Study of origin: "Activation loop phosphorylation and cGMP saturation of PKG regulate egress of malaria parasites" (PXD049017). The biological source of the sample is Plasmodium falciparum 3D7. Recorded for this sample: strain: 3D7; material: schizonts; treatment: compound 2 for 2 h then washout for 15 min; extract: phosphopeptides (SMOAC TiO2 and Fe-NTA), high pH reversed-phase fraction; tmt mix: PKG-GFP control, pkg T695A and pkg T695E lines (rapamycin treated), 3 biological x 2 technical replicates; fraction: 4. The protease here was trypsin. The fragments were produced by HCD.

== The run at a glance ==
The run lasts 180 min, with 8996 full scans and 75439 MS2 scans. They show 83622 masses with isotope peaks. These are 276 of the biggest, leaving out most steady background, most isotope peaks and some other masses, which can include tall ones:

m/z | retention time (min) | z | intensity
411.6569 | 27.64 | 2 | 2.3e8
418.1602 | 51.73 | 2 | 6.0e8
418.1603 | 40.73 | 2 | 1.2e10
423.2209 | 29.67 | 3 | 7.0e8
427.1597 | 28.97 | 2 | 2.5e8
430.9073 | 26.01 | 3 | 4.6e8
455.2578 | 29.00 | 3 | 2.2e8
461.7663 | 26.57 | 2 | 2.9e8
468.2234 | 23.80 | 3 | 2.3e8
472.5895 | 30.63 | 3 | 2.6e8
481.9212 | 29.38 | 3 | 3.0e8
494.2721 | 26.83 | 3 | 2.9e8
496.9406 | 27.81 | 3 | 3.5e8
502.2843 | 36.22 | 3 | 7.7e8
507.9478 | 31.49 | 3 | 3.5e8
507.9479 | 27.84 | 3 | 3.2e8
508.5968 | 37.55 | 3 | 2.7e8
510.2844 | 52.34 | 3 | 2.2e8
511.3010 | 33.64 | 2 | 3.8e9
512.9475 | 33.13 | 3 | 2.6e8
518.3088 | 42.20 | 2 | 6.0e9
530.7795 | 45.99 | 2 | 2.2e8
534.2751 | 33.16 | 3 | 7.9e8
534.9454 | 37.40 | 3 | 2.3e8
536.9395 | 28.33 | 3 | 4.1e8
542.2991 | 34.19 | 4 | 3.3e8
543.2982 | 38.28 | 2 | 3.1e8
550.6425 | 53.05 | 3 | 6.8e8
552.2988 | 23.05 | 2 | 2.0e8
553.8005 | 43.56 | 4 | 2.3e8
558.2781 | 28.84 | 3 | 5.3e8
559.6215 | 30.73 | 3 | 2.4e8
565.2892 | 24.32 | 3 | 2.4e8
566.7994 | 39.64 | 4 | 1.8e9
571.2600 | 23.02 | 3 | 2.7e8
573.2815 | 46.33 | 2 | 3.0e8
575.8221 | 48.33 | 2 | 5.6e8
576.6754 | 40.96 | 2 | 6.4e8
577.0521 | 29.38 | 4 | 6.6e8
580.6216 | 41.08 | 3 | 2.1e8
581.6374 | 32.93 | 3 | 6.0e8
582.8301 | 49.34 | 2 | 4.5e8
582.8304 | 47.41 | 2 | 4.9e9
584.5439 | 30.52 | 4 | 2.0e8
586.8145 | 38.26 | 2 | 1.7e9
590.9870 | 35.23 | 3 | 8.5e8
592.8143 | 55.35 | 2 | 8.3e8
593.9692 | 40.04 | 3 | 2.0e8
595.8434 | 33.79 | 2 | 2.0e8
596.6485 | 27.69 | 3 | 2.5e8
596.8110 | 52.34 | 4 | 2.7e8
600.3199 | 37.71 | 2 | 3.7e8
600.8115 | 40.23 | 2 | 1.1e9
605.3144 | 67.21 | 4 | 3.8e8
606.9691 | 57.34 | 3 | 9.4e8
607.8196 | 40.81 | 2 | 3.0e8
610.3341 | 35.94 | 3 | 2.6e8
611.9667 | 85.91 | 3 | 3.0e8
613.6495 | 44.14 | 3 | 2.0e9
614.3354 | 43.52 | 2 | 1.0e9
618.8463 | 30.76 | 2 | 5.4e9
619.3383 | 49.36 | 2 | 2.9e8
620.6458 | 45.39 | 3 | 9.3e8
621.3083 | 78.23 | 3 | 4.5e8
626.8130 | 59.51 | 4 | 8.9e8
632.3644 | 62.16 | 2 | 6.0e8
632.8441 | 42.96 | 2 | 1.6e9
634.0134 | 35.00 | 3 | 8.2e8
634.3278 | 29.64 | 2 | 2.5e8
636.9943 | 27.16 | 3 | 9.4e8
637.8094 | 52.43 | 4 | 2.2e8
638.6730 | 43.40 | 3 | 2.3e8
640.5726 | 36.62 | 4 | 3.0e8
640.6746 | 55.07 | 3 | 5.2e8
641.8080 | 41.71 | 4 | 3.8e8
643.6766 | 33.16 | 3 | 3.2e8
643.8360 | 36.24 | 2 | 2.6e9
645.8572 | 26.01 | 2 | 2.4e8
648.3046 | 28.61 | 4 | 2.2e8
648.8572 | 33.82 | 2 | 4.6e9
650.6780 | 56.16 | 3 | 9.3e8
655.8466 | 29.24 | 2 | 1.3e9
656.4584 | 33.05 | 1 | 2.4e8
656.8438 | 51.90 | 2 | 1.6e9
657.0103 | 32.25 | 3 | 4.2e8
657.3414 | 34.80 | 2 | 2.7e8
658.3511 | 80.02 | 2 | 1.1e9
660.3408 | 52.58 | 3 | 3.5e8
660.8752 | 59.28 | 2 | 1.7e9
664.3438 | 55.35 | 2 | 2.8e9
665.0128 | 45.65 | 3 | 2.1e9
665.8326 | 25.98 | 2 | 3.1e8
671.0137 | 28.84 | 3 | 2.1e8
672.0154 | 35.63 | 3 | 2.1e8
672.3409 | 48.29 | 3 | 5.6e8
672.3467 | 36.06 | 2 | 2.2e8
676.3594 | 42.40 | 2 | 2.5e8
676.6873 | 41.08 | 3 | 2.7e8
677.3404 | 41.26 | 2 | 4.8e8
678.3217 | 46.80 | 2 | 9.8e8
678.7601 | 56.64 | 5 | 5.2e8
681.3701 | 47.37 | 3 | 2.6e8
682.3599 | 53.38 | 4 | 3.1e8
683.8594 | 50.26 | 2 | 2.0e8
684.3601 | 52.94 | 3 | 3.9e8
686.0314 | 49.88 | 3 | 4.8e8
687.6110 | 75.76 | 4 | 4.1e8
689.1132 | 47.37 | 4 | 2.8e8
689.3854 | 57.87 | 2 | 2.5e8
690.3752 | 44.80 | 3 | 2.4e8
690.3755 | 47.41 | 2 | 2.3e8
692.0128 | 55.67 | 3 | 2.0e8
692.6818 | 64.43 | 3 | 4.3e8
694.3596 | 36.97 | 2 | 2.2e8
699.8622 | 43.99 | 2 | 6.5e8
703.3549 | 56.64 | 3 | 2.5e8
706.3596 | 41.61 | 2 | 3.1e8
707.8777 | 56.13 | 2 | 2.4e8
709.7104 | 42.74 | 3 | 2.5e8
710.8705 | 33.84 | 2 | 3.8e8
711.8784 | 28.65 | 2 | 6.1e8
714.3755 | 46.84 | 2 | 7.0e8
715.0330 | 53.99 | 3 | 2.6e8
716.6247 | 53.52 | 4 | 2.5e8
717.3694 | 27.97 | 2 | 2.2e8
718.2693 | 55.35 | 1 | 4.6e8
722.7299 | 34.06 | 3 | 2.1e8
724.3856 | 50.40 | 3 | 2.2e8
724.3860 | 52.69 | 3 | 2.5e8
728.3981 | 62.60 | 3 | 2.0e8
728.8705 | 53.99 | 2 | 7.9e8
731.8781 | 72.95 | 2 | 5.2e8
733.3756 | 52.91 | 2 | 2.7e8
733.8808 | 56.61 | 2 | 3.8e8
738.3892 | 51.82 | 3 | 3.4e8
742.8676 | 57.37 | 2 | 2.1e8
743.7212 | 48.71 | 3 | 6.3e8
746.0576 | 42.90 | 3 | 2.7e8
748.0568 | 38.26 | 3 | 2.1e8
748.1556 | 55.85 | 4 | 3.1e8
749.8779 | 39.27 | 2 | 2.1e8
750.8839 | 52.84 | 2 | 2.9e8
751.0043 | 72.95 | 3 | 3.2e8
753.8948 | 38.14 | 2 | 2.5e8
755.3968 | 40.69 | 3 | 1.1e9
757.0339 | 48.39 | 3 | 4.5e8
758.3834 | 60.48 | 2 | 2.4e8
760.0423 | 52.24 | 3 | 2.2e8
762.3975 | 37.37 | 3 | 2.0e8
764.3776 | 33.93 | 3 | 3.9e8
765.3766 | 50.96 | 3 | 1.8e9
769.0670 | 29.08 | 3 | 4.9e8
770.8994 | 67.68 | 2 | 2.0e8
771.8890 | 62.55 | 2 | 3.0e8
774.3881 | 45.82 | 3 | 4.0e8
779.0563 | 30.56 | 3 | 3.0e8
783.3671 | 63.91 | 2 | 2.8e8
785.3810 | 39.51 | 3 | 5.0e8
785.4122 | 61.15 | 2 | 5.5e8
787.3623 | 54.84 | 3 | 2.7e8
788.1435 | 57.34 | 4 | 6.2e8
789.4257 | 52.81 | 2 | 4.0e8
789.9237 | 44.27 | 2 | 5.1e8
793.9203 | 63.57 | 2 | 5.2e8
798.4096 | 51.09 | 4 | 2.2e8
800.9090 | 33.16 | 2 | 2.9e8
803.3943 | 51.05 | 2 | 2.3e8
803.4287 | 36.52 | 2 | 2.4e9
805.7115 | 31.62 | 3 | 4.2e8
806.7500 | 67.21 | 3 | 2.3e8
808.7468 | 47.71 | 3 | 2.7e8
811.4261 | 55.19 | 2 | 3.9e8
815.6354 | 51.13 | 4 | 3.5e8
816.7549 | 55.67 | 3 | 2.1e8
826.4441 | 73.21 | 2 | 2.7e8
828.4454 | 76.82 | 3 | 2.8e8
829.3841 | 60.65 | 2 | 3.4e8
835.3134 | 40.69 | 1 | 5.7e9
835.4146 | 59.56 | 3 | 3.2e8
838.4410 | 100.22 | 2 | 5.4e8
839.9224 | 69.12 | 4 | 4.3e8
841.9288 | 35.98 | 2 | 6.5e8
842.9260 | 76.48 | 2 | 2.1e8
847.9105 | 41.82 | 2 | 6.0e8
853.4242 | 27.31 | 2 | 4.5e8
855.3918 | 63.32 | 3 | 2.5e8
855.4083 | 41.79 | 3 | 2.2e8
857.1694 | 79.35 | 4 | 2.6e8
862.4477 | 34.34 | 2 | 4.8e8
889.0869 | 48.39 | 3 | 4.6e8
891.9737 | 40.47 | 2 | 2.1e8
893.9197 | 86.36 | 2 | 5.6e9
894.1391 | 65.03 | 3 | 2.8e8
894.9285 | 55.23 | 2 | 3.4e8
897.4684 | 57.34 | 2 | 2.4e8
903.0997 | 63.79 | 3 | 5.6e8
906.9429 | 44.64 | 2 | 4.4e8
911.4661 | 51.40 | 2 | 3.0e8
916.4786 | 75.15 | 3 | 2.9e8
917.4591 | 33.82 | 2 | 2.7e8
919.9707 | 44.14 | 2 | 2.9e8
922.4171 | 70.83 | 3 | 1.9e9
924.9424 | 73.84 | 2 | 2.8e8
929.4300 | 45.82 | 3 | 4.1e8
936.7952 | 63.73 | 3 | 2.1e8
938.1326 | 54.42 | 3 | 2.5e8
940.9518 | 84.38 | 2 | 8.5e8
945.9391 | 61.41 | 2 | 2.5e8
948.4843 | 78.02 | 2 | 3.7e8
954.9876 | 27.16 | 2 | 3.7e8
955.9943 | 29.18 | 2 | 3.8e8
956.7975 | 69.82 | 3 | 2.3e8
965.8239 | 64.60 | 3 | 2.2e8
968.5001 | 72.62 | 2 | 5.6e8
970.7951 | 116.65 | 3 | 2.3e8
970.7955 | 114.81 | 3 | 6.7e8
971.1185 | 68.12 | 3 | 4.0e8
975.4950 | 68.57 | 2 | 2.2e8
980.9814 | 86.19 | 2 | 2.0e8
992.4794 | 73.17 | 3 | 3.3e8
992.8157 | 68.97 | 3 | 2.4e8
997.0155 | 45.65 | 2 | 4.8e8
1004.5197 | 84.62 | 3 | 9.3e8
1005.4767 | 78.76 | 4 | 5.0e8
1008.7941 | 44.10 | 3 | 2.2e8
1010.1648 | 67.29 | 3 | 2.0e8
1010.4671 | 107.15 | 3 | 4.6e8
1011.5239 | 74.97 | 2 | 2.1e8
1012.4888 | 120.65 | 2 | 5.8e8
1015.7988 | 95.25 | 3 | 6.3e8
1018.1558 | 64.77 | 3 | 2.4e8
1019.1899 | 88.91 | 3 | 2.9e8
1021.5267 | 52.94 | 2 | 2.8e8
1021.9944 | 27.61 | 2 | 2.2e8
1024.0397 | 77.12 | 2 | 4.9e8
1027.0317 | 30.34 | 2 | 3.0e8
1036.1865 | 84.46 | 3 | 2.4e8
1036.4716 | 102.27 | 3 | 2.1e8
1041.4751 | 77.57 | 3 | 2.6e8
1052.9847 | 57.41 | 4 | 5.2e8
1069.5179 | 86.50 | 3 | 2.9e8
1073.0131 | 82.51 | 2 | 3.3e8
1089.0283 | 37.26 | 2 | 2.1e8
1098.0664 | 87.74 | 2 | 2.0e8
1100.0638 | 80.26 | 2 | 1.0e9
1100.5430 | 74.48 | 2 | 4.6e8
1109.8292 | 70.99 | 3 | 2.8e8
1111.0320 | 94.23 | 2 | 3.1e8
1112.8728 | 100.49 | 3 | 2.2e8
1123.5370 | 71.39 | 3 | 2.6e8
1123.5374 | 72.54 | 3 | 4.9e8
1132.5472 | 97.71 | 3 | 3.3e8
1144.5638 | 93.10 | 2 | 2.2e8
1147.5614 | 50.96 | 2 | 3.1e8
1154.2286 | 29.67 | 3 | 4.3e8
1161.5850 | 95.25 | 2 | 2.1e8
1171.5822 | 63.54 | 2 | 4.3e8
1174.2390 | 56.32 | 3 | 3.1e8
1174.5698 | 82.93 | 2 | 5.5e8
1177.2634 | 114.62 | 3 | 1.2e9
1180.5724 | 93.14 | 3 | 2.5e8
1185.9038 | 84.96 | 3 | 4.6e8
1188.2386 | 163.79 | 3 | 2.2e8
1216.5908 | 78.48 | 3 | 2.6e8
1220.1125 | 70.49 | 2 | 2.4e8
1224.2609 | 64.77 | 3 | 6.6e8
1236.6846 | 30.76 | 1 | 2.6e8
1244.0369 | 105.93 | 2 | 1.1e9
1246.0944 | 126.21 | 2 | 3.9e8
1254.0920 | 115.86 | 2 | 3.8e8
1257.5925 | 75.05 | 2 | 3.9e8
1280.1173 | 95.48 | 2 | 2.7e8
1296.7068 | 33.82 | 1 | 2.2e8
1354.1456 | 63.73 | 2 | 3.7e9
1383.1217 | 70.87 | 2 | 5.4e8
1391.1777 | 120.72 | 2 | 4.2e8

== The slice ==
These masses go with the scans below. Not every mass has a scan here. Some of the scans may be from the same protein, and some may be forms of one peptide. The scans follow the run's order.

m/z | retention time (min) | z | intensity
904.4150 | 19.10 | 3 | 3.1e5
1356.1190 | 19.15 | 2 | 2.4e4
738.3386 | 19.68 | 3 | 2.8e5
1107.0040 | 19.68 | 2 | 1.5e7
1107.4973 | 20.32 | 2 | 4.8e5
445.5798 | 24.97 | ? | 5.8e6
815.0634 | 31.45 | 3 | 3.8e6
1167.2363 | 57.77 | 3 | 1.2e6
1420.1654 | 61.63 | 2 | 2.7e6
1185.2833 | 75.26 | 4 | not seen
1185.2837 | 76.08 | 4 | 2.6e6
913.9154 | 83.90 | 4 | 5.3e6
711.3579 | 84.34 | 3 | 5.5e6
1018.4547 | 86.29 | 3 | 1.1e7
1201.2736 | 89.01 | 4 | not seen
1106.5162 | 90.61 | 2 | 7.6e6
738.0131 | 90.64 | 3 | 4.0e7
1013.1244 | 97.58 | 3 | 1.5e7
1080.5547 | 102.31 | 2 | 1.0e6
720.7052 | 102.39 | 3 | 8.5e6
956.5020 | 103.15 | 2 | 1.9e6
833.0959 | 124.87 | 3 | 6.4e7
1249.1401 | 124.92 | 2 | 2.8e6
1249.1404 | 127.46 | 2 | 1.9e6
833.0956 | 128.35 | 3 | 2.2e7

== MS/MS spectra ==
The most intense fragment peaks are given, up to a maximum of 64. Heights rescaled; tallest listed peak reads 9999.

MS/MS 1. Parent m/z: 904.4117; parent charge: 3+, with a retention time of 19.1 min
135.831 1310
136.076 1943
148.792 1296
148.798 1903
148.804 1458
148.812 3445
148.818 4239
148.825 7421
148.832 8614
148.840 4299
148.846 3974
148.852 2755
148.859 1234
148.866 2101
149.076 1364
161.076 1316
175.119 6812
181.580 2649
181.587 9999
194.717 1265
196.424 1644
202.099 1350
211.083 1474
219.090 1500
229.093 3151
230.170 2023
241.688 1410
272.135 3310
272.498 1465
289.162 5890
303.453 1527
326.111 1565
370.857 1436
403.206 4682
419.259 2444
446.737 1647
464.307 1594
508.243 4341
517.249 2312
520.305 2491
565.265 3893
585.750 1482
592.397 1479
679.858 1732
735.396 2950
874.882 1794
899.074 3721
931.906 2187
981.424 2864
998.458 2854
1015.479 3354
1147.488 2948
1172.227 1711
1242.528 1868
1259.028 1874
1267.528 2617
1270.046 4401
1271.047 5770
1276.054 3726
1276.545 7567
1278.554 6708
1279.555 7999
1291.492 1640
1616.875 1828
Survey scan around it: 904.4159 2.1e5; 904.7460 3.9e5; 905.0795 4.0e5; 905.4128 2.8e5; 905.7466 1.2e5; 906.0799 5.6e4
Identified fragments:
  136.076 immonium Y
  175.119 y1
  272.135 y2-17
  289.162 y2
  403.206 y3
  419.259 b1
  508.243 y8^2
  517.249 y4
  520.305 b2
  565.265 y9^2
  735.396 b4
  874.882 y14^2
  931.906 y15^2
  998.458 y8-17
  1015.479 y8
Rank 1: (+304.21)-NTTNNNNNYNNNNNNRNNNR (confidence 98%)

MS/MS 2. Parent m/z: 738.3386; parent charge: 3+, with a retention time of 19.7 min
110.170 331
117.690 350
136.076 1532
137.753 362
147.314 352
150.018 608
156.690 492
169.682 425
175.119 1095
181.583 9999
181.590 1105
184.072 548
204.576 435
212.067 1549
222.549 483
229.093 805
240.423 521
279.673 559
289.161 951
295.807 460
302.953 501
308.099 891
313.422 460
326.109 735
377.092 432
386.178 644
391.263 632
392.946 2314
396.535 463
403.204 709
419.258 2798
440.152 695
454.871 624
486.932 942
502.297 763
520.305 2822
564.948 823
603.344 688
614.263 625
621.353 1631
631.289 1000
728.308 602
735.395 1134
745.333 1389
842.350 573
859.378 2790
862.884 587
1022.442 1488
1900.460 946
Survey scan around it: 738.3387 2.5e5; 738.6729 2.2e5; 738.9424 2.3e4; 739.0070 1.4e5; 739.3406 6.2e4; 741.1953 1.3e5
Compared with scan 1, the neutral mass is about 498.22 Da lighter. Shared peaks include that scan's b1, b2, b4, y1, y2 and y3.
Identified fragments:
  136.076 immonium Y
  175.119 y1
  229.093 int NN
  289.161 y2
  386.178 y3-17
  391.263 a1
  403.204 y3
  419.258 b1
  502.297 b2-18
  520.305 b2
  603.344 b3-18
  614.263 y5-17
  621.353 b3
  631.289 y5
  728.308 y6-17
  735.395 b4
  745.333 y6
  842.350 y7-17
  859.378 y7
  1022.442 y8
Rank 1: (+304.21)-NTTNNNNNYNNNNNNR (confidence 99%)

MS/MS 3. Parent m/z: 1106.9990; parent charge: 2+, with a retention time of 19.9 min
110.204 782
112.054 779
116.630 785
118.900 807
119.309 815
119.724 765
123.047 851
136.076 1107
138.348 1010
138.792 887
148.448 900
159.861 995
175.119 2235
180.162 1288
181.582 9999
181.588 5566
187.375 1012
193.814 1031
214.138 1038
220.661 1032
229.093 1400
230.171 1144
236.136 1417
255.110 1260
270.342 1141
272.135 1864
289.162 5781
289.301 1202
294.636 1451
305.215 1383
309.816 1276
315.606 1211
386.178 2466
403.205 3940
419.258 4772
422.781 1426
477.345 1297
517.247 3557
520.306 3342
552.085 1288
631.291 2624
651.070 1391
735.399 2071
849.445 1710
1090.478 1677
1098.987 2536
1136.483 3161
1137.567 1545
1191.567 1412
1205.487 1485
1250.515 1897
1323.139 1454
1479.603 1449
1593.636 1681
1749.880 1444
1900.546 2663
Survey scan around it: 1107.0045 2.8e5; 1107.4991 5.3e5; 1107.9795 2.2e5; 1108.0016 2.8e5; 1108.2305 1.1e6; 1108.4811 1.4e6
Same neutral mass as scan 2, at another charge and at about the same time. The peaks in common include that scan's b1, b2, b4, y1, y2, y3 and y5.
Identified fragments:
  136.076 immonium Y
  175.119 y1
  272.135 y2-17
  289.162 y2
  305.215 whole tag
  386.178 y3-17
  403.205 y3
  419.258 b1
  517.247 y4
  520.306 b2
  631.291 y5
  735.399 b4
  849.445 b5
  1136.483 y9
  1191.567 b8
Rank 1: (+304.21)-NTTNNNNNYNNNNNNR (confidence 99%)

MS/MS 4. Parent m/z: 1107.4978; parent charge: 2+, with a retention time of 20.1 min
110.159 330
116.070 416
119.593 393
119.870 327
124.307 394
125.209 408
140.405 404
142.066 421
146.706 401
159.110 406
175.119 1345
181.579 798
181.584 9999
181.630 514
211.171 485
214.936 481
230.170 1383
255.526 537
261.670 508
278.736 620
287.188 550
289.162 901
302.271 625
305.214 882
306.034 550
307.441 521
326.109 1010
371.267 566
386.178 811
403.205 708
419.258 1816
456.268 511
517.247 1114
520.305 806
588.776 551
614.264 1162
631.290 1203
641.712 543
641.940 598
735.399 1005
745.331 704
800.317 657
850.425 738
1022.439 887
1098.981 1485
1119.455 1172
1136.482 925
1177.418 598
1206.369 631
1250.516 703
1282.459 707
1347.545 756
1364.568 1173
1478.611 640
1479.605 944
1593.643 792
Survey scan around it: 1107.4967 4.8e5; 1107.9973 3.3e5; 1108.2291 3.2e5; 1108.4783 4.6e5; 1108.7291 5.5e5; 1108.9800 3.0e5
Against scan 2, this peptide measures about 0.99 Da heavier. Recurring here: scan 2's b2, b4, y1, y2, y3, y5, y6 and y8.
Identified fragments:
  175.119 y1
  289.162 y2
  305.214 whole tag
  386.178 y3-17
  403.205 y3
  419.258 b1
  517.247 y4
  520.305 b2
  614.264 y5-17
  631.290 y5
  735.399 b4
  745.331 y6
  850.425 b5
  1022.439 y8
  1098.981 precursor-17^2
  1119.455 y9-17
  1136.482 y9
  1250.516 y10
  1347.545 y11-17
  1364.568 y11
  1479.605 y12
  1593.643 y13
Rank 1: (+304.21)-NTTNN(+0.98)NNNYNNNNNNR (confidence 90%) / (+304.21)-NTTN(+0.98)NNNNYNNNNNNR (confidence 10%)

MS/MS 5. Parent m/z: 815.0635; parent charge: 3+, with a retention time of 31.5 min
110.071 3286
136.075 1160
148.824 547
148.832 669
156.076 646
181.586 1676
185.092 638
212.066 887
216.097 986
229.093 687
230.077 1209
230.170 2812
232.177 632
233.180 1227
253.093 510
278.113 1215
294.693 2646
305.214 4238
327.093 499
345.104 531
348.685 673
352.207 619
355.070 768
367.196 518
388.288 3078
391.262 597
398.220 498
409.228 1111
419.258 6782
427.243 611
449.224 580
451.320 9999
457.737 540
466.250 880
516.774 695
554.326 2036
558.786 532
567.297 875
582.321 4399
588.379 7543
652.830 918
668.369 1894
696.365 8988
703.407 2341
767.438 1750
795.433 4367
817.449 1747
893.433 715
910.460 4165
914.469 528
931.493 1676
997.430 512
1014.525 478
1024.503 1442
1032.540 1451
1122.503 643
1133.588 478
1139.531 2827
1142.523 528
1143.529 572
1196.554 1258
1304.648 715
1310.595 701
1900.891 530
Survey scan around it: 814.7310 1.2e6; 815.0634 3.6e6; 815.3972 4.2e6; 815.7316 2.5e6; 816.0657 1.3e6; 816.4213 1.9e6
Identified fragments:
  110.071 immonium H
  136.075 immonium Y
  216.097 int NT
  229.093 int NN
  230.077 int DN
  253.093 int DH
  278.113 int YN
  294.693 y2^2
  305.214 whole tag
  345.104 int DND
  352.207 y3^2
  391.262 a1
  409.228 y4^2
  419.258 b1
  451.320 y1
  457.737 y5-17^2
  466.250 y5^2
  516.774 y6^2
  554.326 a2
  558.786 y7-17^2
  567.297 y7^2
  582.321 b2
  588.379 y2
  652.830 y9^2
  668.369 a3
  696.365 b3
  703.407 y3
  767.438 a4
  795.433 b4
  817.449 y4
  893.433 b5-17
  910.460 b5
  914.469 y5-17
  931.493 y5
  1014.525 y6-18
  1024.503 b6
  1032.540 y6
  1122.503 b7-17
  1133.588 y7
  1139.531 b7
  1196.554 b8
  1304.648 y9
  1310.595 b9
Rank 1: (+304.21)-NYNVDNDGNTTNNDHK(+304.21) (confidence 99%)

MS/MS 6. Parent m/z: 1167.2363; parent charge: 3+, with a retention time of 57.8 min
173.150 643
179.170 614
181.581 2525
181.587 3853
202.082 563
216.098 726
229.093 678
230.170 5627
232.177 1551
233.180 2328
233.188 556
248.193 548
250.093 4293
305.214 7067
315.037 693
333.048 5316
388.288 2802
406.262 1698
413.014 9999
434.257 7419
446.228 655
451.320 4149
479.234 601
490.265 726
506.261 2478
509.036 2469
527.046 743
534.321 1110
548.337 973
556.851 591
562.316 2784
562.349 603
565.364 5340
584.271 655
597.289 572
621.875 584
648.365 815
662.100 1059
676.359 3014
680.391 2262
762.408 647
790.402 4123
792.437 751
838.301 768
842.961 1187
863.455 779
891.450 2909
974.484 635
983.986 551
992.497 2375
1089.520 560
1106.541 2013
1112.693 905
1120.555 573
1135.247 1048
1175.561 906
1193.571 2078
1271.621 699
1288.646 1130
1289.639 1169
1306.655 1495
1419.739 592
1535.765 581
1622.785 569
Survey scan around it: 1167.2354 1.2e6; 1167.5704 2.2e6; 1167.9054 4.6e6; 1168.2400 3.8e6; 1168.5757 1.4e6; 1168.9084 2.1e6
Identified fragments:
  305.214 whole tag
  406.262 a1
  434.257 b1
  451.320 y1
  534.321 a2
  548.337 y2-17
  562.316 b2
  565.364 y2
  648.365 a3
  676.359 b3
  762.408 a4
  790.402 b4
  863.455 a5
  891.450 b5
  974.484 b6-18
  992.497 b6
  1089.520 b7-17
  1106.541 b7
  1175.561 b8-18
  1193.571 b8
  1288.646 b9-18
  1289.639 b9-17
  1306.655 b9
  1419.739 b10
Rank 1: (+304.21)-EQNNTTNSLIDS(+79.97)DTNNNEK(+304.21)NNK(+304.21) (confidence 60%) / (+304.21)-EQNNTTNSLIDSDT(+79.97)NNNEK(+304.21)NNK(+304.21) (confidence 25%)

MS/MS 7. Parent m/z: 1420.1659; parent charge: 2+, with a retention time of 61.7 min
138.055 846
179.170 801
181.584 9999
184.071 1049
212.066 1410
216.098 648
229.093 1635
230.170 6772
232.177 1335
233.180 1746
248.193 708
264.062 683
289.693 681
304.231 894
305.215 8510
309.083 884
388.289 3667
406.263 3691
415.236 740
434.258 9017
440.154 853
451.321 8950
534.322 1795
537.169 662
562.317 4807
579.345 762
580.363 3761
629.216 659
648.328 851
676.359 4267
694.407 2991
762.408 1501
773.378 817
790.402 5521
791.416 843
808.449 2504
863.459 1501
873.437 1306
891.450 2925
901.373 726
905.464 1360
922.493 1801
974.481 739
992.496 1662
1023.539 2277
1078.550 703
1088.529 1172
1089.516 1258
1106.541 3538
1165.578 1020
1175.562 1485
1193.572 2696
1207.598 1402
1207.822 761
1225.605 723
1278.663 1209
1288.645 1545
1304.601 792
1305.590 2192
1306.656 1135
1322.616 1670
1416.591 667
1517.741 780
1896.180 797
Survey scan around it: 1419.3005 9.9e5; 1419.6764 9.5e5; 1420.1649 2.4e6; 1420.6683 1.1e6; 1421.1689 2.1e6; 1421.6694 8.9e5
Identified fragments:
  216.098 int NT
  229.093 int NN
  305.215 whole tag
  406.263 a1
  434.258 b1
  451.321 y1
  534.322 a2
  562.317 b2
  580.363 y2
  676.359 b3
  694.407 y3
  762.408 a4
  773.378 b4-17
  790.402 b4
  791.416 y4-17
  808.449 y4
  863.459 a5
  873.437 b5-18
  891.450 b5
  905.464 y5-17
  922.493 y5
  974.481 b6-18
  992.496 b6
  1023.539 y6
  1078.550 a7
  1088.529 b7-18
  1089.516 b7-17
  1106.541 b7
  1165.578 a8
  1175.562 b8-18
  1193.572 b8
  1207.598 y8-98
  1278.663 a9
  1288.645 b9-18
  1306.656 b9
  1322.616 y9-98
  1517.741 b11-17
Rank 1: (+304.21)-EQNNTTNSLIDS(+79.97)DTNNNEK(+304.21) (confidence 98%)

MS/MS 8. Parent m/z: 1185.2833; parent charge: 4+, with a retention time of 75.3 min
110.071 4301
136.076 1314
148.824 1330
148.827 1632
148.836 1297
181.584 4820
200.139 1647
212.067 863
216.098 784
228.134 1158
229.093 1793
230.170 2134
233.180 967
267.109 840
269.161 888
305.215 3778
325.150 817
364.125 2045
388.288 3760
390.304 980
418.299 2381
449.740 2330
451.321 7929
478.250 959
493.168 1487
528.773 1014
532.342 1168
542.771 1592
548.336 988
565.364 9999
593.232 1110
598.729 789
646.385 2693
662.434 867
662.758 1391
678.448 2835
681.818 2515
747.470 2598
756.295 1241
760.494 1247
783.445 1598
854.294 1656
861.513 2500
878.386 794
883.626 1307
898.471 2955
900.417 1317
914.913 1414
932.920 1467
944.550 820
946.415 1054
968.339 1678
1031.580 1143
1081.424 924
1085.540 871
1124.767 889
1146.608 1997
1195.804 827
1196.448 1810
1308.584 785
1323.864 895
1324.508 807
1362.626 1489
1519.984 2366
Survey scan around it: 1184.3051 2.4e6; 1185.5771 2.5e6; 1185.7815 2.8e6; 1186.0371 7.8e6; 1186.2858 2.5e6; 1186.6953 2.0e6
Identified fragments:
  110.071 immonium H
  136.076 immonium Y
  200.139 int NI-28
  216.098 int NT
  228.134 int NI
  229.093 int NN
  305.215 whole tag
  390.304 a1
  418.299 b1
  449.740 b5^2
  451.321 y1
  478.250 b6^2
  532.342 b2
  542.771 b7^2
  548.336 y2-17
  565.364 y2
  646.385 b3
  678.448 y3
  681.818 b9^2
  747.470 y4-98
  783.445 b4
  861.513 y5-98
  898.471 b5
  946.415 b14^2
  1308.584 y8
  1362.626 b9
Rank 1: (+304.21)-INNHDGEYDM(+15.99)TSGHPIGNMNNTENINNIDSM(+15.99)NS(+79.97)INK(+304.21) (confidence 90%)

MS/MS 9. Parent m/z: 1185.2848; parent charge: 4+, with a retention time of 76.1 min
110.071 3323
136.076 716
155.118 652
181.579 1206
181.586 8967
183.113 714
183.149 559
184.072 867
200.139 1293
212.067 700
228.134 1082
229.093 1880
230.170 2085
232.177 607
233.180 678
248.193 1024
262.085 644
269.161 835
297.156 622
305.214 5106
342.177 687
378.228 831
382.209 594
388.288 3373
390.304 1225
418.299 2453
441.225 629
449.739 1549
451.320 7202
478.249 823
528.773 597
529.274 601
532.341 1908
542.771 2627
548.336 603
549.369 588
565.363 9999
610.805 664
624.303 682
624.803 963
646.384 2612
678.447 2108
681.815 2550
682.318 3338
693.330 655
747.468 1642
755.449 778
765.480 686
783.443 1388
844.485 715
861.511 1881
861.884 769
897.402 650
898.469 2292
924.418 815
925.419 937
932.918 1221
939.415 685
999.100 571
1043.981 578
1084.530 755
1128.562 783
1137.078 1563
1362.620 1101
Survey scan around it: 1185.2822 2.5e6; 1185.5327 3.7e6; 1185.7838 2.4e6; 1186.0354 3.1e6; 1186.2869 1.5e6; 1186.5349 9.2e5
Identified fragments:
  110.071 immonium H
  136.076 immonium Y
  200.139 int NI-28
  228.134 int NI
  229.093 int NN
  262.085 int NM(+15.99)
  305.214 whole tag
  342.177 int NIN
  382.209 int PIGN
  390.304 a1
  418.299 b1
  441.225 b5-17^2
  449.739 b5^2
  451.320 y1
  478.249 b6^2
  532.341 b2
  542.771 b7^2
  548.336 y2-17
  565.363 y2
  624.303 b8^2
  624.803 b8^2 M+1
  646.384 b3
  678.447 y3
  681.815 b9^2
  682.318 b9^2 M+1
  747.468 y4-98
  755.449 a4
  783.443 b4
  861.511 y5-98
  898.469 b5
  1084.530 b7
  1362.620 b9
Rank 1: (+304.21)-INNHDGEYDMTSGHPIGNM(+15.99)NNTENINNIDSM(+15.99)NS(+79.97)INK(+304.21) (confidence 40%) / (+304.21)-INNHDGEYDMTSGHPIGNM(+15.99)NNTENINNIDS(+79.97)M(+15.99)NSINK(+304.21) (confidence 15%) / (+304.21)-INNHDGEYDMTS(+79.97)GHPIGNM(+15.99)NNTENINNIDSM(+15.99)NSINK(+304.21) (confidence 10%) / (+304.21)-INNHDGEYDMT(+79.97)SGHPIGNM(+15.99)NNTENINNIDSM(+15.99)NSINK(+304.21) (confidence 5%) / something else (confidence 30%)

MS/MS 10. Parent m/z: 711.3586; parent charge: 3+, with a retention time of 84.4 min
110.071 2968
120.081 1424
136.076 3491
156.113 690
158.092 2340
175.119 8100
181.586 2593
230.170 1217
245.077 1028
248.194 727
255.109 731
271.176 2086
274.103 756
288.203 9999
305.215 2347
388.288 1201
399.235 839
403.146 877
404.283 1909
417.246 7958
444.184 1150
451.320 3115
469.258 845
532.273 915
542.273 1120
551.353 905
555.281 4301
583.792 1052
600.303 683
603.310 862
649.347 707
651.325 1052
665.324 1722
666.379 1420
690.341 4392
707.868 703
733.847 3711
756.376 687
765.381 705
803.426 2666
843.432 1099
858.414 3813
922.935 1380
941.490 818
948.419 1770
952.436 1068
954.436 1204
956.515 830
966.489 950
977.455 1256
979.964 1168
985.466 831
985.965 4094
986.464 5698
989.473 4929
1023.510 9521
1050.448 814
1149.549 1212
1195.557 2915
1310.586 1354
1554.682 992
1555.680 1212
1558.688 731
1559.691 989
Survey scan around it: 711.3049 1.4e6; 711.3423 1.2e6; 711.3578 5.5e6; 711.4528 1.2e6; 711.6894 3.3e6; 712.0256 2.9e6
Identified fragments:
  120.081 immonium F
  136.076 immonium Y
  158.092 y1-17
  175.119 y1
  245.077 int DE
  271.176 y2-17
  274.103 int SAD
  288.203 y2
  305.215 whole tag
  399.235 y3-18
  403.146 int SADE
  404.283 b1
  417.246 y3
  444.184 int DRDG
  469.258 b5^2
  532.273 y4
  551.353 b2
  555.281 b7^2
  583.792 b8^2
  603.310 y5
  665.324 b9^2
  666.379 b3
  690.341 y6
  733.847 y13^2
  756.376 b11-18^2
  765.381 b11^2
  803.426 y7
  858.414 b13^2
  922.935 b14^2
  966.489 y8
  1023.510 y9
  1149.549 b8-17
  1195.557 y11
  1310.586 y12
Rank 1: (+304.21)-VFDRDGDGYISADELR (confidence 99%)

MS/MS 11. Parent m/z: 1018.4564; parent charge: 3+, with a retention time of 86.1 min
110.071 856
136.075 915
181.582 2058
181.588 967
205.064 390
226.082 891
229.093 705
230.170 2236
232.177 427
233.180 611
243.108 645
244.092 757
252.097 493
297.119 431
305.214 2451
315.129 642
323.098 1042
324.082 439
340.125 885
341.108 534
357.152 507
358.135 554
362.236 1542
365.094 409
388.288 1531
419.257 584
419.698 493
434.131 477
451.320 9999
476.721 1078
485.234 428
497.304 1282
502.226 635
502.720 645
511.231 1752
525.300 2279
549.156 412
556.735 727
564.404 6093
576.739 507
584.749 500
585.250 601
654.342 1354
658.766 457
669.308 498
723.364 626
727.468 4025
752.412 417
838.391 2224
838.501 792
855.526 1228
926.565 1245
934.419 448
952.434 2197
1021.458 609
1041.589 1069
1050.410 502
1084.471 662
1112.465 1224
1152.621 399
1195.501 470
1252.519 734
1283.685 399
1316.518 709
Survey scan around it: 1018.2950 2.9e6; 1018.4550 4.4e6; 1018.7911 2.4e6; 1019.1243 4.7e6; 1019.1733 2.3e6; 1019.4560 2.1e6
Identified fragments:
  136.075 immonium Y
  205.064 int M(+15.99)G
  226.082 int EN-18
  229.093 int NN
  243.108 int NQ
  244.092 int EN
  305.214 whole tag
  315.129 int QDA
  340.125 int ENN-18
  357.152 int NNQ
  358.135 int ENN
  362.236 b1
  365.094 int C(+57.02)M(+15.99)G
  451.320 y1
  497.304 a2
  525.300 b2
  564.404 y2
  654.342 b3
  723.364 b4-98
  727.468 y3
  838.391 b5-98
  838.501 y4-17
  855.526 y4
  926.565 y5
  952.434 b6-98
  1041.589 y6
  1050.410 b6
  1112.465 b7-98
  1152.621 y7-17
  1283.685 y8
  1316.518 b9-98
Rank 1: (+304.21)-GYES(+79.97)DNC(+57.02)M(+15.99)GLENNQDAQYLK(+304.21) (confidence 99%)

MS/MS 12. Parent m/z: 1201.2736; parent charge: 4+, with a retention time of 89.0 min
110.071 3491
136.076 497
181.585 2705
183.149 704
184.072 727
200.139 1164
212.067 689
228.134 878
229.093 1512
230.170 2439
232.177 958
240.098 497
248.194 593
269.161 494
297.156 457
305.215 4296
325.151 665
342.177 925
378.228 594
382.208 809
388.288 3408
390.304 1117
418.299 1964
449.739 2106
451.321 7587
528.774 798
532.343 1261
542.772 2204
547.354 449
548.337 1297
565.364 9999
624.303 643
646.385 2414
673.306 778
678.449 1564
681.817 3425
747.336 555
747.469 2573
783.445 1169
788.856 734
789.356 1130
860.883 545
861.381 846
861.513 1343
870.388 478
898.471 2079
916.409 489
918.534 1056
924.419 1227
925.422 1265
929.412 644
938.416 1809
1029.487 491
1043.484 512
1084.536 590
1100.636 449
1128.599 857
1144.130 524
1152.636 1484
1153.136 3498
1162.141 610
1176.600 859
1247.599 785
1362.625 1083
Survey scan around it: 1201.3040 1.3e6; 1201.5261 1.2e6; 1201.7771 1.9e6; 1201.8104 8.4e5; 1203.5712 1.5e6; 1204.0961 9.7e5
Identified fragments:
  110.071 immonium H
  136.076 immonium Y
  200.139 int NI-28
  228.134 int NI
  229.093 int NN
  305.215 whole tag
  342.177 int NIN
  382.208 int PIGN
  390.304 a1
  418.299 b1
  449.739 b5^2
  451.321 y1
  532.343 b2
  542.772 b7^2
  547.354 y2-18
  548.337 y2-17
  565.364 y2
  624.303 b8^2
  646.385 b3
  673.306 b9-17^2
  678.449 y3
  681.817 b9^2
  747.336 b10^2
  747.469 y4-98
  783.445 b4
  788.856 b11-98^2
  789.356 b11-98^2 M+1
  860.883 b13-98^2
  861.381 b13-98^2 M+1
  861.513 y5-98
  898.471 b5
  929.412 b14-98^2
  1043.484 y25^3
  1084.536 b7
  1247.599 b8
  1362.625 b9
Rank 1: (+304.21)-INNHDGEYDMT(+79.97)SGHPIGNMNNTENINNIDSM(+15.99)NS(+79.97)INK(+304.21) (confidence 45%) / (+304.21)-INNHDGEYDMTSGHPIGNMNNTENINNIDS(+79.97)M(+15.99)NS(+79.97)INK(+304.21) (confidence 20%) / (+304.21)-INNHDGEYDMTS(+79.97)GHPIGNMNNTENINNIDSM(+15.99)NS(+79.97)INK(+304.21) (confidence 15%) / (+304.21)-INNHDGEYDMTSGHPIGNMNNT(+79.97)ENINNIDSM(+15.99)NS(+79.97)INK(+304.21) (confidence 10%)

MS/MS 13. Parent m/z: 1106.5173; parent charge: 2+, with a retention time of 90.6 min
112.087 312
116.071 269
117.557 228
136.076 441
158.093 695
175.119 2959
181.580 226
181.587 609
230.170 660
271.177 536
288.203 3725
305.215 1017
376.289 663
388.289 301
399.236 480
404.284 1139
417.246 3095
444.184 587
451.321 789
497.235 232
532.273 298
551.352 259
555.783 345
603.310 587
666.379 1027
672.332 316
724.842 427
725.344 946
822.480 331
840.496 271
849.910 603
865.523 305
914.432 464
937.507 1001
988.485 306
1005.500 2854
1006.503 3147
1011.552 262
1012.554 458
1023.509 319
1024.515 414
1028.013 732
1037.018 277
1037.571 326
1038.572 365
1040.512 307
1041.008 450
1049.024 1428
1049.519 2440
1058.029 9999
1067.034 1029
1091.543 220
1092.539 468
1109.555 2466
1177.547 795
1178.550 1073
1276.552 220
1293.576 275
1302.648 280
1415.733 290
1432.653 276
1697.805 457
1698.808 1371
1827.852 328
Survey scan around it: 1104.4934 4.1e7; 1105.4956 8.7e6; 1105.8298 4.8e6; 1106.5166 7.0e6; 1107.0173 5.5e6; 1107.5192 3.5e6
Against scan 10, the neutral mass is about 79.97 Da heavier. Shared peaks include scan 10's b1, b2, b3, y1, y2, y3, y4 and y5.
Identified fragments:
  112.087 immonium R-17
  136.076 immonium Y
  158.093 y1-17
  175.119 y1
  271.177 y2-17
  288.203 y2
  305.215 whole tag
  376.289 a1
  399.236 y3-18
  404.284 b1
  417.246 y3
  444.184 int DRDG
  532.273 y4
  551.352 b2
  603.310 y5
  666.379 b3
  672.332 y6-98
  724.842 y13-98^2
  822.480 b4
  937.507 b5
  1005.500 y9-98
  1006.503 y9-98 M+1
  1091.543 b7-18
  1092.539 b7-17
  1109.555 b7
  1177.547 y11-98
  1178.550 y11-98 M+1
  1697.805 b13-98
Rank 1: (+304.21)-VFDRDGDGYIS(+79.97)ADELR (confidence 99%)

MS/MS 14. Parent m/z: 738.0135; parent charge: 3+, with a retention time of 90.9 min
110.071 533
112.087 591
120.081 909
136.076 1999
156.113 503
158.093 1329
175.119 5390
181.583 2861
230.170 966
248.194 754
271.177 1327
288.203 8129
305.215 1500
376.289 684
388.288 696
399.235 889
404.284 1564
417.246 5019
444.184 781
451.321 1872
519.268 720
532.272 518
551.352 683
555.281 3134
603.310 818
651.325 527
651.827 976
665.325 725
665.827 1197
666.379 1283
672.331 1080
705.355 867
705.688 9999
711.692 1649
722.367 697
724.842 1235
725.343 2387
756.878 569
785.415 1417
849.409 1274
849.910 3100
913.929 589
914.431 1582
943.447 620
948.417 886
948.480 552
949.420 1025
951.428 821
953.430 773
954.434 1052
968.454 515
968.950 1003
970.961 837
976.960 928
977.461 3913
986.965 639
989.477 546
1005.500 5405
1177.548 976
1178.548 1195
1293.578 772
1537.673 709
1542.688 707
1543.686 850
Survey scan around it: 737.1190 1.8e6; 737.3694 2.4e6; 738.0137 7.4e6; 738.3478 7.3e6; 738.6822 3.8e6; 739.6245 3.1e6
The same neutral mass as scan 13, at another charge and at about the same time. The peaks in common include scan 13's b1, b2, b3, y1, y2, y3, y4 and y5.
Identified fragments:
  112.087 immonium R-17
  120.081 immonium F
  136.076 immonium Y
  158.093 y1-17
  175.119 y1
  271.177 y2-17
  288.203 y2
  305.215 whole tag
  376.289 a1
  399.235 y3-18
  404.284 b1
  417.246 y3
  444.184 int DRDG
  532.272 y4
  551.352 b2
  555.281 b7^2
  603.310 y5
  665.325 b9^2
  666.379 b3
  672.331 y6-98
  705.355 precursor-98^3
  724.842 y13-98^2
  785.415 y7-98
  849.409 b13-98^2
  913.929 b14-98^2
  948.480 y8-98
  1005.500 y9-98
  1177.548 y11-98
  1178.548 y11-98 M+1
Rank 1: (+304.21)-VFDRDGDGYIS(+79.97)ADELR (confidence 99%)

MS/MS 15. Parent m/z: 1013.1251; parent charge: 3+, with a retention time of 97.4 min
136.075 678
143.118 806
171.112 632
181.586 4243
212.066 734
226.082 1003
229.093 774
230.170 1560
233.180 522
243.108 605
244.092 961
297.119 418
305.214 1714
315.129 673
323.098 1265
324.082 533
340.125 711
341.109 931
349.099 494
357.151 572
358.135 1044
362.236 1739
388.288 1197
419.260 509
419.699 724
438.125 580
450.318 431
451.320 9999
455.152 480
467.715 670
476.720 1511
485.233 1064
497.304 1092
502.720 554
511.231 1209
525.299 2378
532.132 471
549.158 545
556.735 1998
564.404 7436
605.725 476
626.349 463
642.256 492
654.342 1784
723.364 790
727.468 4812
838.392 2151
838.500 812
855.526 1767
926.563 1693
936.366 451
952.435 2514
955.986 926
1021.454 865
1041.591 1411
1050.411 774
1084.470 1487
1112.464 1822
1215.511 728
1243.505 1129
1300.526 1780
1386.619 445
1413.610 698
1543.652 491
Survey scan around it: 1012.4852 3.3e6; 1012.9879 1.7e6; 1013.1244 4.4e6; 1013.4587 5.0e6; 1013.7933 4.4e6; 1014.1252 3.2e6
Relative to scan 11, this peptide measures about 15.99 Da lighter. Recurring here: that scan's b3, b6, y1, y2, y3, y4, y5 and y6.
Identified fragments:
  136.075 immonium Y
  143.118 int GL-28
  171.112 int GL
  226.082 int EN-18
  229.093 int NN
  243.108 int NQ
  244.092 int EN
  305.214 whole tag
  315.129 int QDA
  340.125 int ENN-18
  349.099 int C(+57.02)MG
  357.151 int NNQ
  358.135 int ENN
  362.236 b1
  451.320 y1
  497.304 a2
  525.299 b2
  564.404 y2
  626.349 a3
  654.342 b3
  723.364 b4-98
  727.468 y3
  838.392 b5-98
  838.500 y4-17
  855.526 y4
  926.563 y5
  936.366 b5
  952.435 b6-98
  1041.591 y6
  1050.411 b6
  1112.464 b7-98
  1243.505 b8-98
  1300.526 b9-98
  1413.610 b10-98
Rank 1: (+304.21)-GYES(+79.97)DNC(+57.02)MGLENNQDAQYLK(+304.21) (confidence 99%)

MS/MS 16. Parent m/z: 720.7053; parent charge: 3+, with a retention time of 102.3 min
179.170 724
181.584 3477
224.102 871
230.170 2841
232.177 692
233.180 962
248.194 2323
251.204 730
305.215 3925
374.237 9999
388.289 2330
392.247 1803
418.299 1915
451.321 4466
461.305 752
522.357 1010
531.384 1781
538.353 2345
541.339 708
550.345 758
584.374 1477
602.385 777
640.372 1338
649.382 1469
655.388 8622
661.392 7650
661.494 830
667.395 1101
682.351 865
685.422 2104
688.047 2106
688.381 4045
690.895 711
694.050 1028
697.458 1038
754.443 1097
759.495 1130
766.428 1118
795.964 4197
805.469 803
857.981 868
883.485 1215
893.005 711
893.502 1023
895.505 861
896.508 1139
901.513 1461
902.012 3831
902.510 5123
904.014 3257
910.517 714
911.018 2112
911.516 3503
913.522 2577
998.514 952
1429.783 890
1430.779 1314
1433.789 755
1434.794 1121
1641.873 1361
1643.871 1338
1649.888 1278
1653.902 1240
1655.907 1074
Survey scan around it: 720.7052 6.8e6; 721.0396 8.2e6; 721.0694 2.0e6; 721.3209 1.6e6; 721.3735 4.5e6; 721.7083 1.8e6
Identified fragments:
  305.215 whole tag
  451.321 y1
  538.353 y2
  541.339 b7-98^2
  584.374 b3-98
  682.351 b3
  685.422 y3
  688.047 precursor-98^3
  688.381 precursor-98^3 M+1
  690.895 y9-98^2
  697.458 b4-98
  754.443 y4-98
  795.964 y11-98^2
  883.485 y5-98
  998.514 y6-98
Rank 1: (+304.21)-S(+79.97)PLLLRDES(+79.97)FSK(+304.21) (confidence 99%)

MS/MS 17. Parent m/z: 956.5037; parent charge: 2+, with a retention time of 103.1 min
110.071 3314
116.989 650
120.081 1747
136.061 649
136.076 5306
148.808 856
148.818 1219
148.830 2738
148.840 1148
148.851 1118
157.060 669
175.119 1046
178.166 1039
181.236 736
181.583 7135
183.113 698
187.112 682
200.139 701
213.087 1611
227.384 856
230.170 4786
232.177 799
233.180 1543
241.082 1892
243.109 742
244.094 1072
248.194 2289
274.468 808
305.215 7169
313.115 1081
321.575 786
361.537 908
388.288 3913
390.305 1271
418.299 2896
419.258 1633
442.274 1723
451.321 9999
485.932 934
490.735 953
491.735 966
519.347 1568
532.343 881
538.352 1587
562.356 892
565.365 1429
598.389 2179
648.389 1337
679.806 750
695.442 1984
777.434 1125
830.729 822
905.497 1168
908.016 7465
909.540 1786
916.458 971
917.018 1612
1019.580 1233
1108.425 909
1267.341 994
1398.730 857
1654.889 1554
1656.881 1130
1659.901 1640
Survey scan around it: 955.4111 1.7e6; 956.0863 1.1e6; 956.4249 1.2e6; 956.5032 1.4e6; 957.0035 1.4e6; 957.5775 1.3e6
Identified fragments:
  120.081 immonium F
  305.215 whole tag
  390.305 a1
  418.299 b1
  451.321 y1
  519.347 b2
  598.389 y2
  648.389 b3
  777.434 b4
  905.497 b5
  909.540 y5-98
Rank 1: (+304.21)-LTEEQIS(+79.97)EFK(+304.21) (confidence 90%)

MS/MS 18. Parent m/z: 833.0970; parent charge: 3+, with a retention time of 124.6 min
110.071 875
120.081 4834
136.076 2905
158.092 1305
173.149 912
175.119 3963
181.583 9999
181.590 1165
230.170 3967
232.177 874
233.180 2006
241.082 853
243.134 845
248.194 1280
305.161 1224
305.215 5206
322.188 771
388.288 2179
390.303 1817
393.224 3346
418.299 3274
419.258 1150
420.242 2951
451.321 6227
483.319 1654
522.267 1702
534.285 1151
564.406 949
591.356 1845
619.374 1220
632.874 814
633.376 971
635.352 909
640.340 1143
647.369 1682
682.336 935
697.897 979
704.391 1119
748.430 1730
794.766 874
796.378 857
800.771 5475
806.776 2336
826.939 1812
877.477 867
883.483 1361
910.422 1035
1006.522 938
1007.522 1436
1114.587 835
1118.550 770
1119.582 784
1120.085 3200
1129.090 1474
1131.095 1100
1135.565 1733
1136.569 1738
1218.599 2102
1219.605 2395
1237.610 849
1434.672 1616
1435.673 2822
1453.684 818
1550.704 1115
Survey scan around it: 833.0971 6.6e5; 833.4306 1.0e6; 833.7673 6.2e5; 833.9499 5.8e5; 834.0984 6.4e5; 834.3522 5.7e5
Identified fragments:
  120.081 immonium F
  158.092 y1-17
  175.119 y1
  305.161 y2-17
  305.215 whole tag
  322.188 y2
  390.303 a1
  393.224 y3
  418.299 b1
  483.319 b3^2
  522.267 y4
  591.356 b5^2
  632.874 b6-98^2
  633.376 b6-98^2 M+1
  635.352 y5
  748.430 y6
  877.477 y7
  1006.522 y8
  1135.565 y9
  1136.569 y9 M+1
  1218.599 y10-98
  1219.605 y10-98 M+1
  1434.672 y12-98
Rank 1: (+304.21)-LK(+304.21)DTDT(+79.97)EEELIEAFR (confidence 99%)

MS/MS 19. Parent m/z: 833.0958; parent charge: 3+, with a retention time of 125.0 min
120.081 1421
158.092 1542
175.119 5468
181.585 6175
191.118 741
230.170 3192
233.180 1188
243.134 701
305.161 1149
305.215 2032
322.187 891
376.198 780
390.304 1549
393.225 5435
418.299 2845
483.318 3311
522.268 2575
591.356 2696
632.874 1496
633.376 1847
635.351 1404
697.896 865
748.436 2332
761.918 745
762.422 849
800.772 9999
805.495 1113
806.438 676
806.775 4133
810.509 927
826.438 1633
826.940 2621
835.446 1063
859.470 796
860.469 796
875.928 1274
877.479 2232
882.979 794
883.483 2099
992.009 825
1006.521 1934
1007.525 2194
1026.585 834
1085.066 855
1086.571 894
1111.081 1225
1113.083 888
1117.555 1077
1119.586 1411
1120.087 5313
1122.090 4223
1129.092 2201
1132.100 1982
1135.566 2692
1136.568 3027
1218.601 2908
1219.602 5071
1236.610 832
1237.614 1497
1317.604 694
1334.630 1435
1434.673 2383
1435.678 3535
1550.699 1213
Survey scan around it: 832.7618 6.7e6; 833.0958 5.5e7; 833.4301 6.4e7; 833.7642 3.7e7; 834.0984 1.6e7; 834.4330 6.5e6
The same precursor as scan 18 and at about the same time. Shared peaks include scan 18's y2, y3, y4, y5, y6, y7, y8 and y9.
Identified fragments:
  120.081 immonium F
  158.092 y1-17
  175.119 y1
  305.161 y2-17
  305.215 whole tag
  322.187 y2
  376.198 y3-17
  390.304 a1
  393.225 y3
  418.299 b1
  483.318 b3^2
  522.268 y4
  591.356 b5^2
  632.874 b6-98^2
  633.376 b6-98^2 M+1
  635.351 y5
  748.436 y6
  761.918 b8-98^2
  762.422 b8-98^2 M+1
  826.438 b9-98^2
  826.940 b9-98^2 M+1
  859.470 y7-18
  860.469 y7-18 M+1
  877.479 y7
  882.979 b10-98^2
  1006.521 y8
  1007.525 y8 M+1
  1117.555 y9-18
  1135.566 y9
  1136.568 y9 M+1
  1218.601 y10-98
  1434.673 y12-98
  1435.678 y12-98 M+1
Rank 1: (+304.21)-LK(+304.21)DTDT(+79.97)EEELIEAFR (confidence 95%)

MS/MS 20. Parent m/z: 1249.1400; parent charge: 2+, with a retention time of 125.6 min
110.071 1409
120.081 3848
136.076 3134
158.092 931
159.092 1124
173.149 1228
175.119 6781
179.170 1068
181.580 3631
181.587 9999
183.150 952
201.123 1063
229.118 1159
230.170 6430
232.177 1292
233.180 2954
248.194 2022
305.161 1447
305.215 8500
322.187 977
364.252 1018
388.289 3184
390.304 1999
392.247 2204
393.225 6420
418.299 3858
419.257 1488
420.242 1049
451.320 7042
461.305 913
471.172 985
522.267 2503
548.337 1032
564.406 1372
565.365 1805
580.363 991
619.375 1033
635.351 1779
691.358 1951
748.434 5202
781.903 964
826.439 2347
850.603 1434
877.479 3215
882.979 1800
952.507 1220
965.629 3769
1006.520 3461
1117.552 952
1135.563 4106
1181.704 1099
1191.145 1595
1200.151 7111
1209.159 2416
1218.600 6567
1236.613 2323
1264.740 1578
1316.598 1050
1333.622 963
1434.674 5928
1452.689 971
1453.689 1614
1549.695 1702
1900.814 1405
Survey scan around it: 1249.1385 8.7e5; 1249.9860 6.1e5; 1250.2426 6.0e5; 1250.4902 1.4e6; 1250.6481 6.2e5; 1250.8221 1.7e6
The same neutral mass as scan 19, at another charge. Shared peaks include scan 19's y2, y3, y4, y5, y6, y7, y8 and y9.
Identified fragments:
  120.081 immonium F
  158.092 y1-17
  175.119 y1
  305.161 y2-17
  305.215 whole tag
  322.187 y2
  390.304 a1
  393.225 y3
  418.299 b1
  522.267 y4
  548.337 int K(+304.21)D
  635.351 y5
  748.434 y6
  826.439 b9-98^2
  850.603 b2
  877.479 y7
  882.979 b10-98^2
  965.629 b3
  1006.520 y8
  1117.552 y9-18
  1135.563 y9
  1181.704 b5
  1200.151 precursor-98^2
  1218.600 y10-98
  1264.740 b6-98
  1333.622 y11-98
  1434.674 y12-98
  1549.695 y13-98
Rank 1: (+304.21)-LK(+304.21)DTDT(+79.97)EEELIEAFR (confidence 99%)

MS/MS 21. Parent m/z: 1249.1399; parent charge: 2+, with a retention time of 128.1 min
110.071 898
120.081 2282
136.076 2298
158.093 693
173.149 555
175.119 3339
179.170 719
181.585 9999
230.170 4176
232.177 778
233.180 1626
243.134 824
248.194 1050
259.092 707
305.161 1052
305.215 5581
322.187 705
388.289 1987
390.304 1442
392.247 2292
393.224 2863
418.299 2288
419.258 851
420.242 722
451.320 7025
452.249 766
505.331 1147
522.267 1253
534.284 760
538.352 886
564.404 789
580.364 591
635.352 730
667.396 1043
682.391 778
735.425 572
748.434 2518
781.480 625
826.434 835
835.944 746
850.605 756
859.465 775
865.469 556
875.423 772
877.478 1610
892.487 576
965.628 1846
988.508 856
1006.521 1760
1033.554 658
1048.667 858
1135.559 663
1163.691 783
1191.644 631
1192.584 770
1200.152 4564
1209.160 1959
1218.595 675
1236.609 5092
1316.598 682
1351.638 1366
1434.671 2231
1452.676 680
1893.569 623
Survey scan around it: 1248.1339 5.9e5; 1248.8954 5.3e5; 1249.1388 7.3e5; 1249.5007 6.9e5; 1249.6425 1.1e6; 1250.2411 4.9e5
The same precursor as scan 20, but 2 min later. A modification may sit on another residue here, which would move the fragments between the two sites. Shared peaks include scan 20's y2, y3, y4, y5, y6, y7, y8 and y9.
Identified fragments:
  120.081 immonium F
  158.093 y1-17
  175.119 y1
  243.134 int EL
  259.092 int EE
  305.161 y2-17
  305.215 whole tag
  322.187 y2
  390.304 a1
  393.224 y3
  418.299 b1
  522.267 y4
  635.352 y5
  748.434 y6
  826.434 b9-98^2
  850.605 b2
  859.465 y7-18
  875.423 b9^2
  877.478 y7
  965.628 b3
  988.508 b11^2
  1006.521 y8
  1048.667 b4-98
  1135.559 y9
  1163.691 b5-98
  1200.152 precursor-98^2
  1218.595 y10-18
  1236.609 y10
  1351.638 y11
  1434.671 y12-98
Rank 1: (+304.21)-LK(+304.21)DT(+79.97)DTEEELIEAFR (confidence 99%)

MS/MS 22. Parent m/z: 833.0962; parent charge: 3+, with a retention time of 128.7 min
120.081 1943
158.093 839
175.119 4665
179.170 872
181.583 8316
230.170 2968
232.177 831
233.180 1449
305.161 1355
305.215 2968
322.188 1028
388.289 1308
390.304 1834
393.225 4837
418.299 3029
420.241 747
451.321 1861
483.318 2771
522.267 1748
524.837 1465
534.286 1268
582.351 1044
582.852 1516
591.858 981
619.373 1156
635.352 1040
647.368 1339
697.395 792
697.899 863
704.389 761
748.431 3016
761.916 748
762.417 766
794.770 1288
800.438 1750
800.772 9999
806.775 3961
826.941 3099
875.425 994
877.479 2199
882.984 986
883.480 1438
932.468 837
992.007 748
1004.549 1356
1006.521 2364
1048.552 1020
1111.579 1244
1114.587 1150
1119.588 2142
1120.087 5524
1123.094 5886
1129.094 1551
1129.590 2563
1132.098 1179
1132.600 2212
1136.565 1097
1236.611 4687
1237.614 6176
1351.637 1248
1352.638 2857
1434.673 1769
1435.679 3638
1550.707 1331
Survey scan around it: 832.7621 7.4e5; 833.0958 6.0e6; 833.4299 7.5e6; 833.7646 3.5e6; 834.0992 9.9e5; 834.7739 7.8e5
Same precursor as scan 19, but 4 min later. A modification may sit on another residue here, which would move the fragments between the two sites. Shared peaks include scan 19's y1, y2, y3, y4, y5, y6, y7 and y8.
Identified fragments:
  120.081 immonium F
  158.093 y1-17
  175.119 y1
  305.161 y2-17
  305.215 whole tag
  322.188 y2
  390.304 a1
  393.225 y3
  418.299 b1
  483.318 b3^2
  522.267 y4
  524.837 b4-98^2
  582.351 b5-98^2
  635.352 y5
  697.395 b7-98^2
  697.899 b7-98^2 M+1
  748.431 y6
  761.916 b8-98^2
  762.417 b8-98^2 M+1
  800.438 precursor-98^3
  875.425 b9^2
  877.479 y7
  882.984 b10-98^2
  883.480 b10-98^2 M+1
  1006.521 y8
  1236.611 y10
  1237.614 y10 M+1
  1351.637 y11
  1434.673 y12-98
Rank 1: (+304.21)-LK(+304.21)DT(+79.97)DTEEELIEAFR (confidence 99%)

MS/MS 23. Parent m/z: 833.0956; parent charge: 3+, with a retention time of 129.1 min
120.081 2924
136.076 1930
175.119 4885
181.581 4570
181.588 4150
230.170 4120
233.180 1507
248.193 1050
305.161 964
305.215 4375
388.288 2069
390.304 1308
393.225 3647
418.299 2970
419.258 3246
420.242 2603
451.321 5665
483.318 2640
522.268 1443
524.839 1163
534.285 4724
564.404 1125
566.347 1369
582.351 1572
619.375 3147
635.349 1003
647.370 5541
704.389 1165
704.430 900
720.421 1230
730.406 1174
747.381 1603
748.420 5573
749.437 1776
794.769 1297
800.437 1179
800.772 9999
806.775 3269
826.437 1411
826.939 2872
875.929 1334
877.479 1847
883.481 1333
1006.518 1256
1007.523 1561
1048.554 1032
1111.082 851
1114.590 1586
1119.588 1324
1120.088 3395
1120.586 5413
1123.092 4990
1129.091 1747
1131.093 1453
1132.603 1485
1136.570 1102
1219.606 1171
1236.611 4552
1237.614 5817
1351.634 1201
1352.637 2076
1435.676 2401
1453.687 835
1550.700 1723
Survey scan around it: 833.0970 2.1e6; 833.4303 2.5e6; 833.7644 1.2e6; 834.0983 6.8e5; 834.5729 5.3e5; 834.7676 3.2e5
The same neutral mass as scan 21, at another charge. Recurring here: scan 21's y1, y3, y4, y5, y7, y8, y10 and y11.
Identified fragments:
  120.081 immonium F
  175.119 y1
  305.161 y2-17
  305.215 whole tag
  390.304 a1
  393.225 y3
  418.299 b1
  483.318 b3^2
  522.268 y4
  524.839 b4-98^2
  582.351 b5-98^2
  635.349 y5
  800.437 precursor-98^3
  826.437 b9-98^2
  877.479 y7
  1006.518 y8
  1007.523 y8 M+1
  1236.611 y10
  1237.614 y10 M+1
  1351.634 y11
Rank 1: (+304.21)-LK(+304.21)DT(+79.97)DTEEELIEAFR (confidence 99%)

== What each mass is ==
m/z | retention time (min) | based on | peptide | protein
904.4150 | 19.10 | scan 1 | (+304.21)-NTTNNNNNYNNNNNNRNNNR | Ubiquitin carboxyl-terminal hydrolase, putative (Q8IBJ1)
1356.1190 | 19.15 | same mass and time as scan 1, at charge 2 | (+304.21)-NTTNNNNNYNNNNNNRNNNR | Ubiquitin carboxyl-terminal hydrolase, putative (Q8IBJ1)
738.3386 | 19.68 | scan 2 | (+304.21)-NTTNNNNNYNNNNNNR | Ubiquitin carboxyl-terminal hydrolase, putative (Q8IBJ1)
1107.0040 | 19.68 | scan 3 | (+304.21)-NTTNNNNNYNNNNNNR | Ubiquitin carboxyl-terminal hydrolase, putative (Q8IBJ1)
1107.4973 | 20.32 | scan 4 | (+304.21)-NTTNN(+0.98)NNNYNNNNNNR (site uncertain) | Ubiquitin carboxyl-terminal hydrolase, putative (Q8IBJ1)
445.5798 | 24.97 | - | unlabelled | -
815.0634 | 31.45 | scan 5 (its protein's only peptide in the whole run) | (+304.21)-NYNVDNDGNTTNNDHK(+304.21) | Uncharacterized protein (Q8I356) (rests on one peptide)
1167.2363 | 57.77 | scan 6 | (+304.21)-EQNNTTNSLIDS(+79.97)DTNNNEK(+304.21)NNK(+304.21) (site uncertain) | Ubiquitin carboxyl-terminal hydrolase, putative (Q8IBJ1)
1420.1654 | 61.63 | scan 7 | (+304.21)-EQNNTTNSLIDS(+79.97)DTNNNEK(+304.21) | Ubiquitin carboxyl-terminal hydrolase, putative (Q8IBJ1)
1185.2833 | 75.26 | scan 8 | (+304.21)-INNHDGEYDM(+15.99)TSGHPIGNMNNTENINNIDSM(+15.99)NS(+79.97)INK(+304.21) | Ubiquitin carboxyl-terminal hydrolase, putative (Q8IBJ1)
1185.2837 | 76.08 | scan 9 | (+304.21)-INNHDGEYDMTSGHPIGNM(+15.99)NNTENINNIDSM(+15.99)NS(+79.97)INK(+304.21) (only a guess) | Ubiquitin carboxyl-terminal hydrolase, putative (Q8IBJ1), if the peptide is right
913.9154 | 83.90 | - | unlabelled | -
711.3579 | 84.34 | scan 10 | (+304.21)-VFDRDGDGYISADELR | CAM
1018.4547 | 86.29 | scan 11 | (+304.21)-GYES(+79.97)DNC(+57.02)M(+15.99)GLENNQDAQYLK(+304.21) | Ubiquitin carboxyl-terminal hydrolase, putative (Q8IBJ1)
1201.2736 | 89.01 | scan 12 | (+304.21)-INNHDGEYDMT(+79.97)SGHPIGNMNNTENINNIDSM(+15.99)NS(+79.97)INK(+304.21) (site uncertain) | Ubiquitin carboxyl-terminal hydrolase, putative (Q8IBJ1)
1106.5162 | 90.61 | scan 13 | (+304.21)-VFDRDGDGYIS(+79.97)ADELR | CAM
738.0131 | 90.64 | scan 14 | (+304.21)-VFDRDGDGYIS(+79.97)ADELR | CAM
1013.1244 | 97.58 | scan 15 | (+304.21)-GYES(+79.97)DNC(+57.02)MGLENNQDAQYLK(+304.21) | Ubiquitin carboxyl-terminal hydrolase, putative (Q8IBJ1)
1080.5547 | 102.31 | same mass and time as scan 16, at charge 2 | (+304.21)-S(+79.97)PLLLRDES(+79.97)FSK(+304.21) | Ubiquitin carboxyl-terminal hydrolase, putative (Q8IBJ1)
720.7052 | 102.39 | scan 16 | (+304.21)-S(+79.97)PLLLRDES(+79.97)FSK(+304.21) | Ubiquitin carboxyl-terminal hydrolase, putative (Q8IBJ1)
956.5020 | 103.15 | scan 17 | (+304.21)-LTEEQIS(+79.97)EFK(+304.21) | CAM
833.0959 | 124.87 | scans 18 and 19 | (+304.21)-LK(+304.21)DTDT(+79.97)EEELIEAFR | CAM
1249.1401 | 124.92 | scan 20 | (+304.21)-LK(+304.21)DTDT(+79.97)EEELIEAFR | CAM
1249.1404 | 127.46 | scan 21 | (+304.21)-LK(+304.21)DT(+79.97)DTEEELIEAFR | CAM
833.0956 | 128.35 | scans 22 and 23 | (+304.21)-LK(+304.21)DT(+79.97)DTEEELIEAFR | CAM

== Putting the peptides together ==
- Scans 1, 2, 3, 4, 6, 7, 8, 11, 12, 15 and 16: 7 peptides of Ubiquitin carboxyl-terminal hydrolase, putative (PF3D7_0726500, Q8IBJ1). These scans cover residues 370-389, 512-531, 566-599 and 774-809 of its 3183 residues. Scan 9 may belong here too.
- Scans 10, 13, 14, 17, 18, 19, 20, 21, 22 and 23: 3 peptides of Calmodulin (CAM, P62203). These scans cover residues 5-14 and 77-107 of its 149 residues.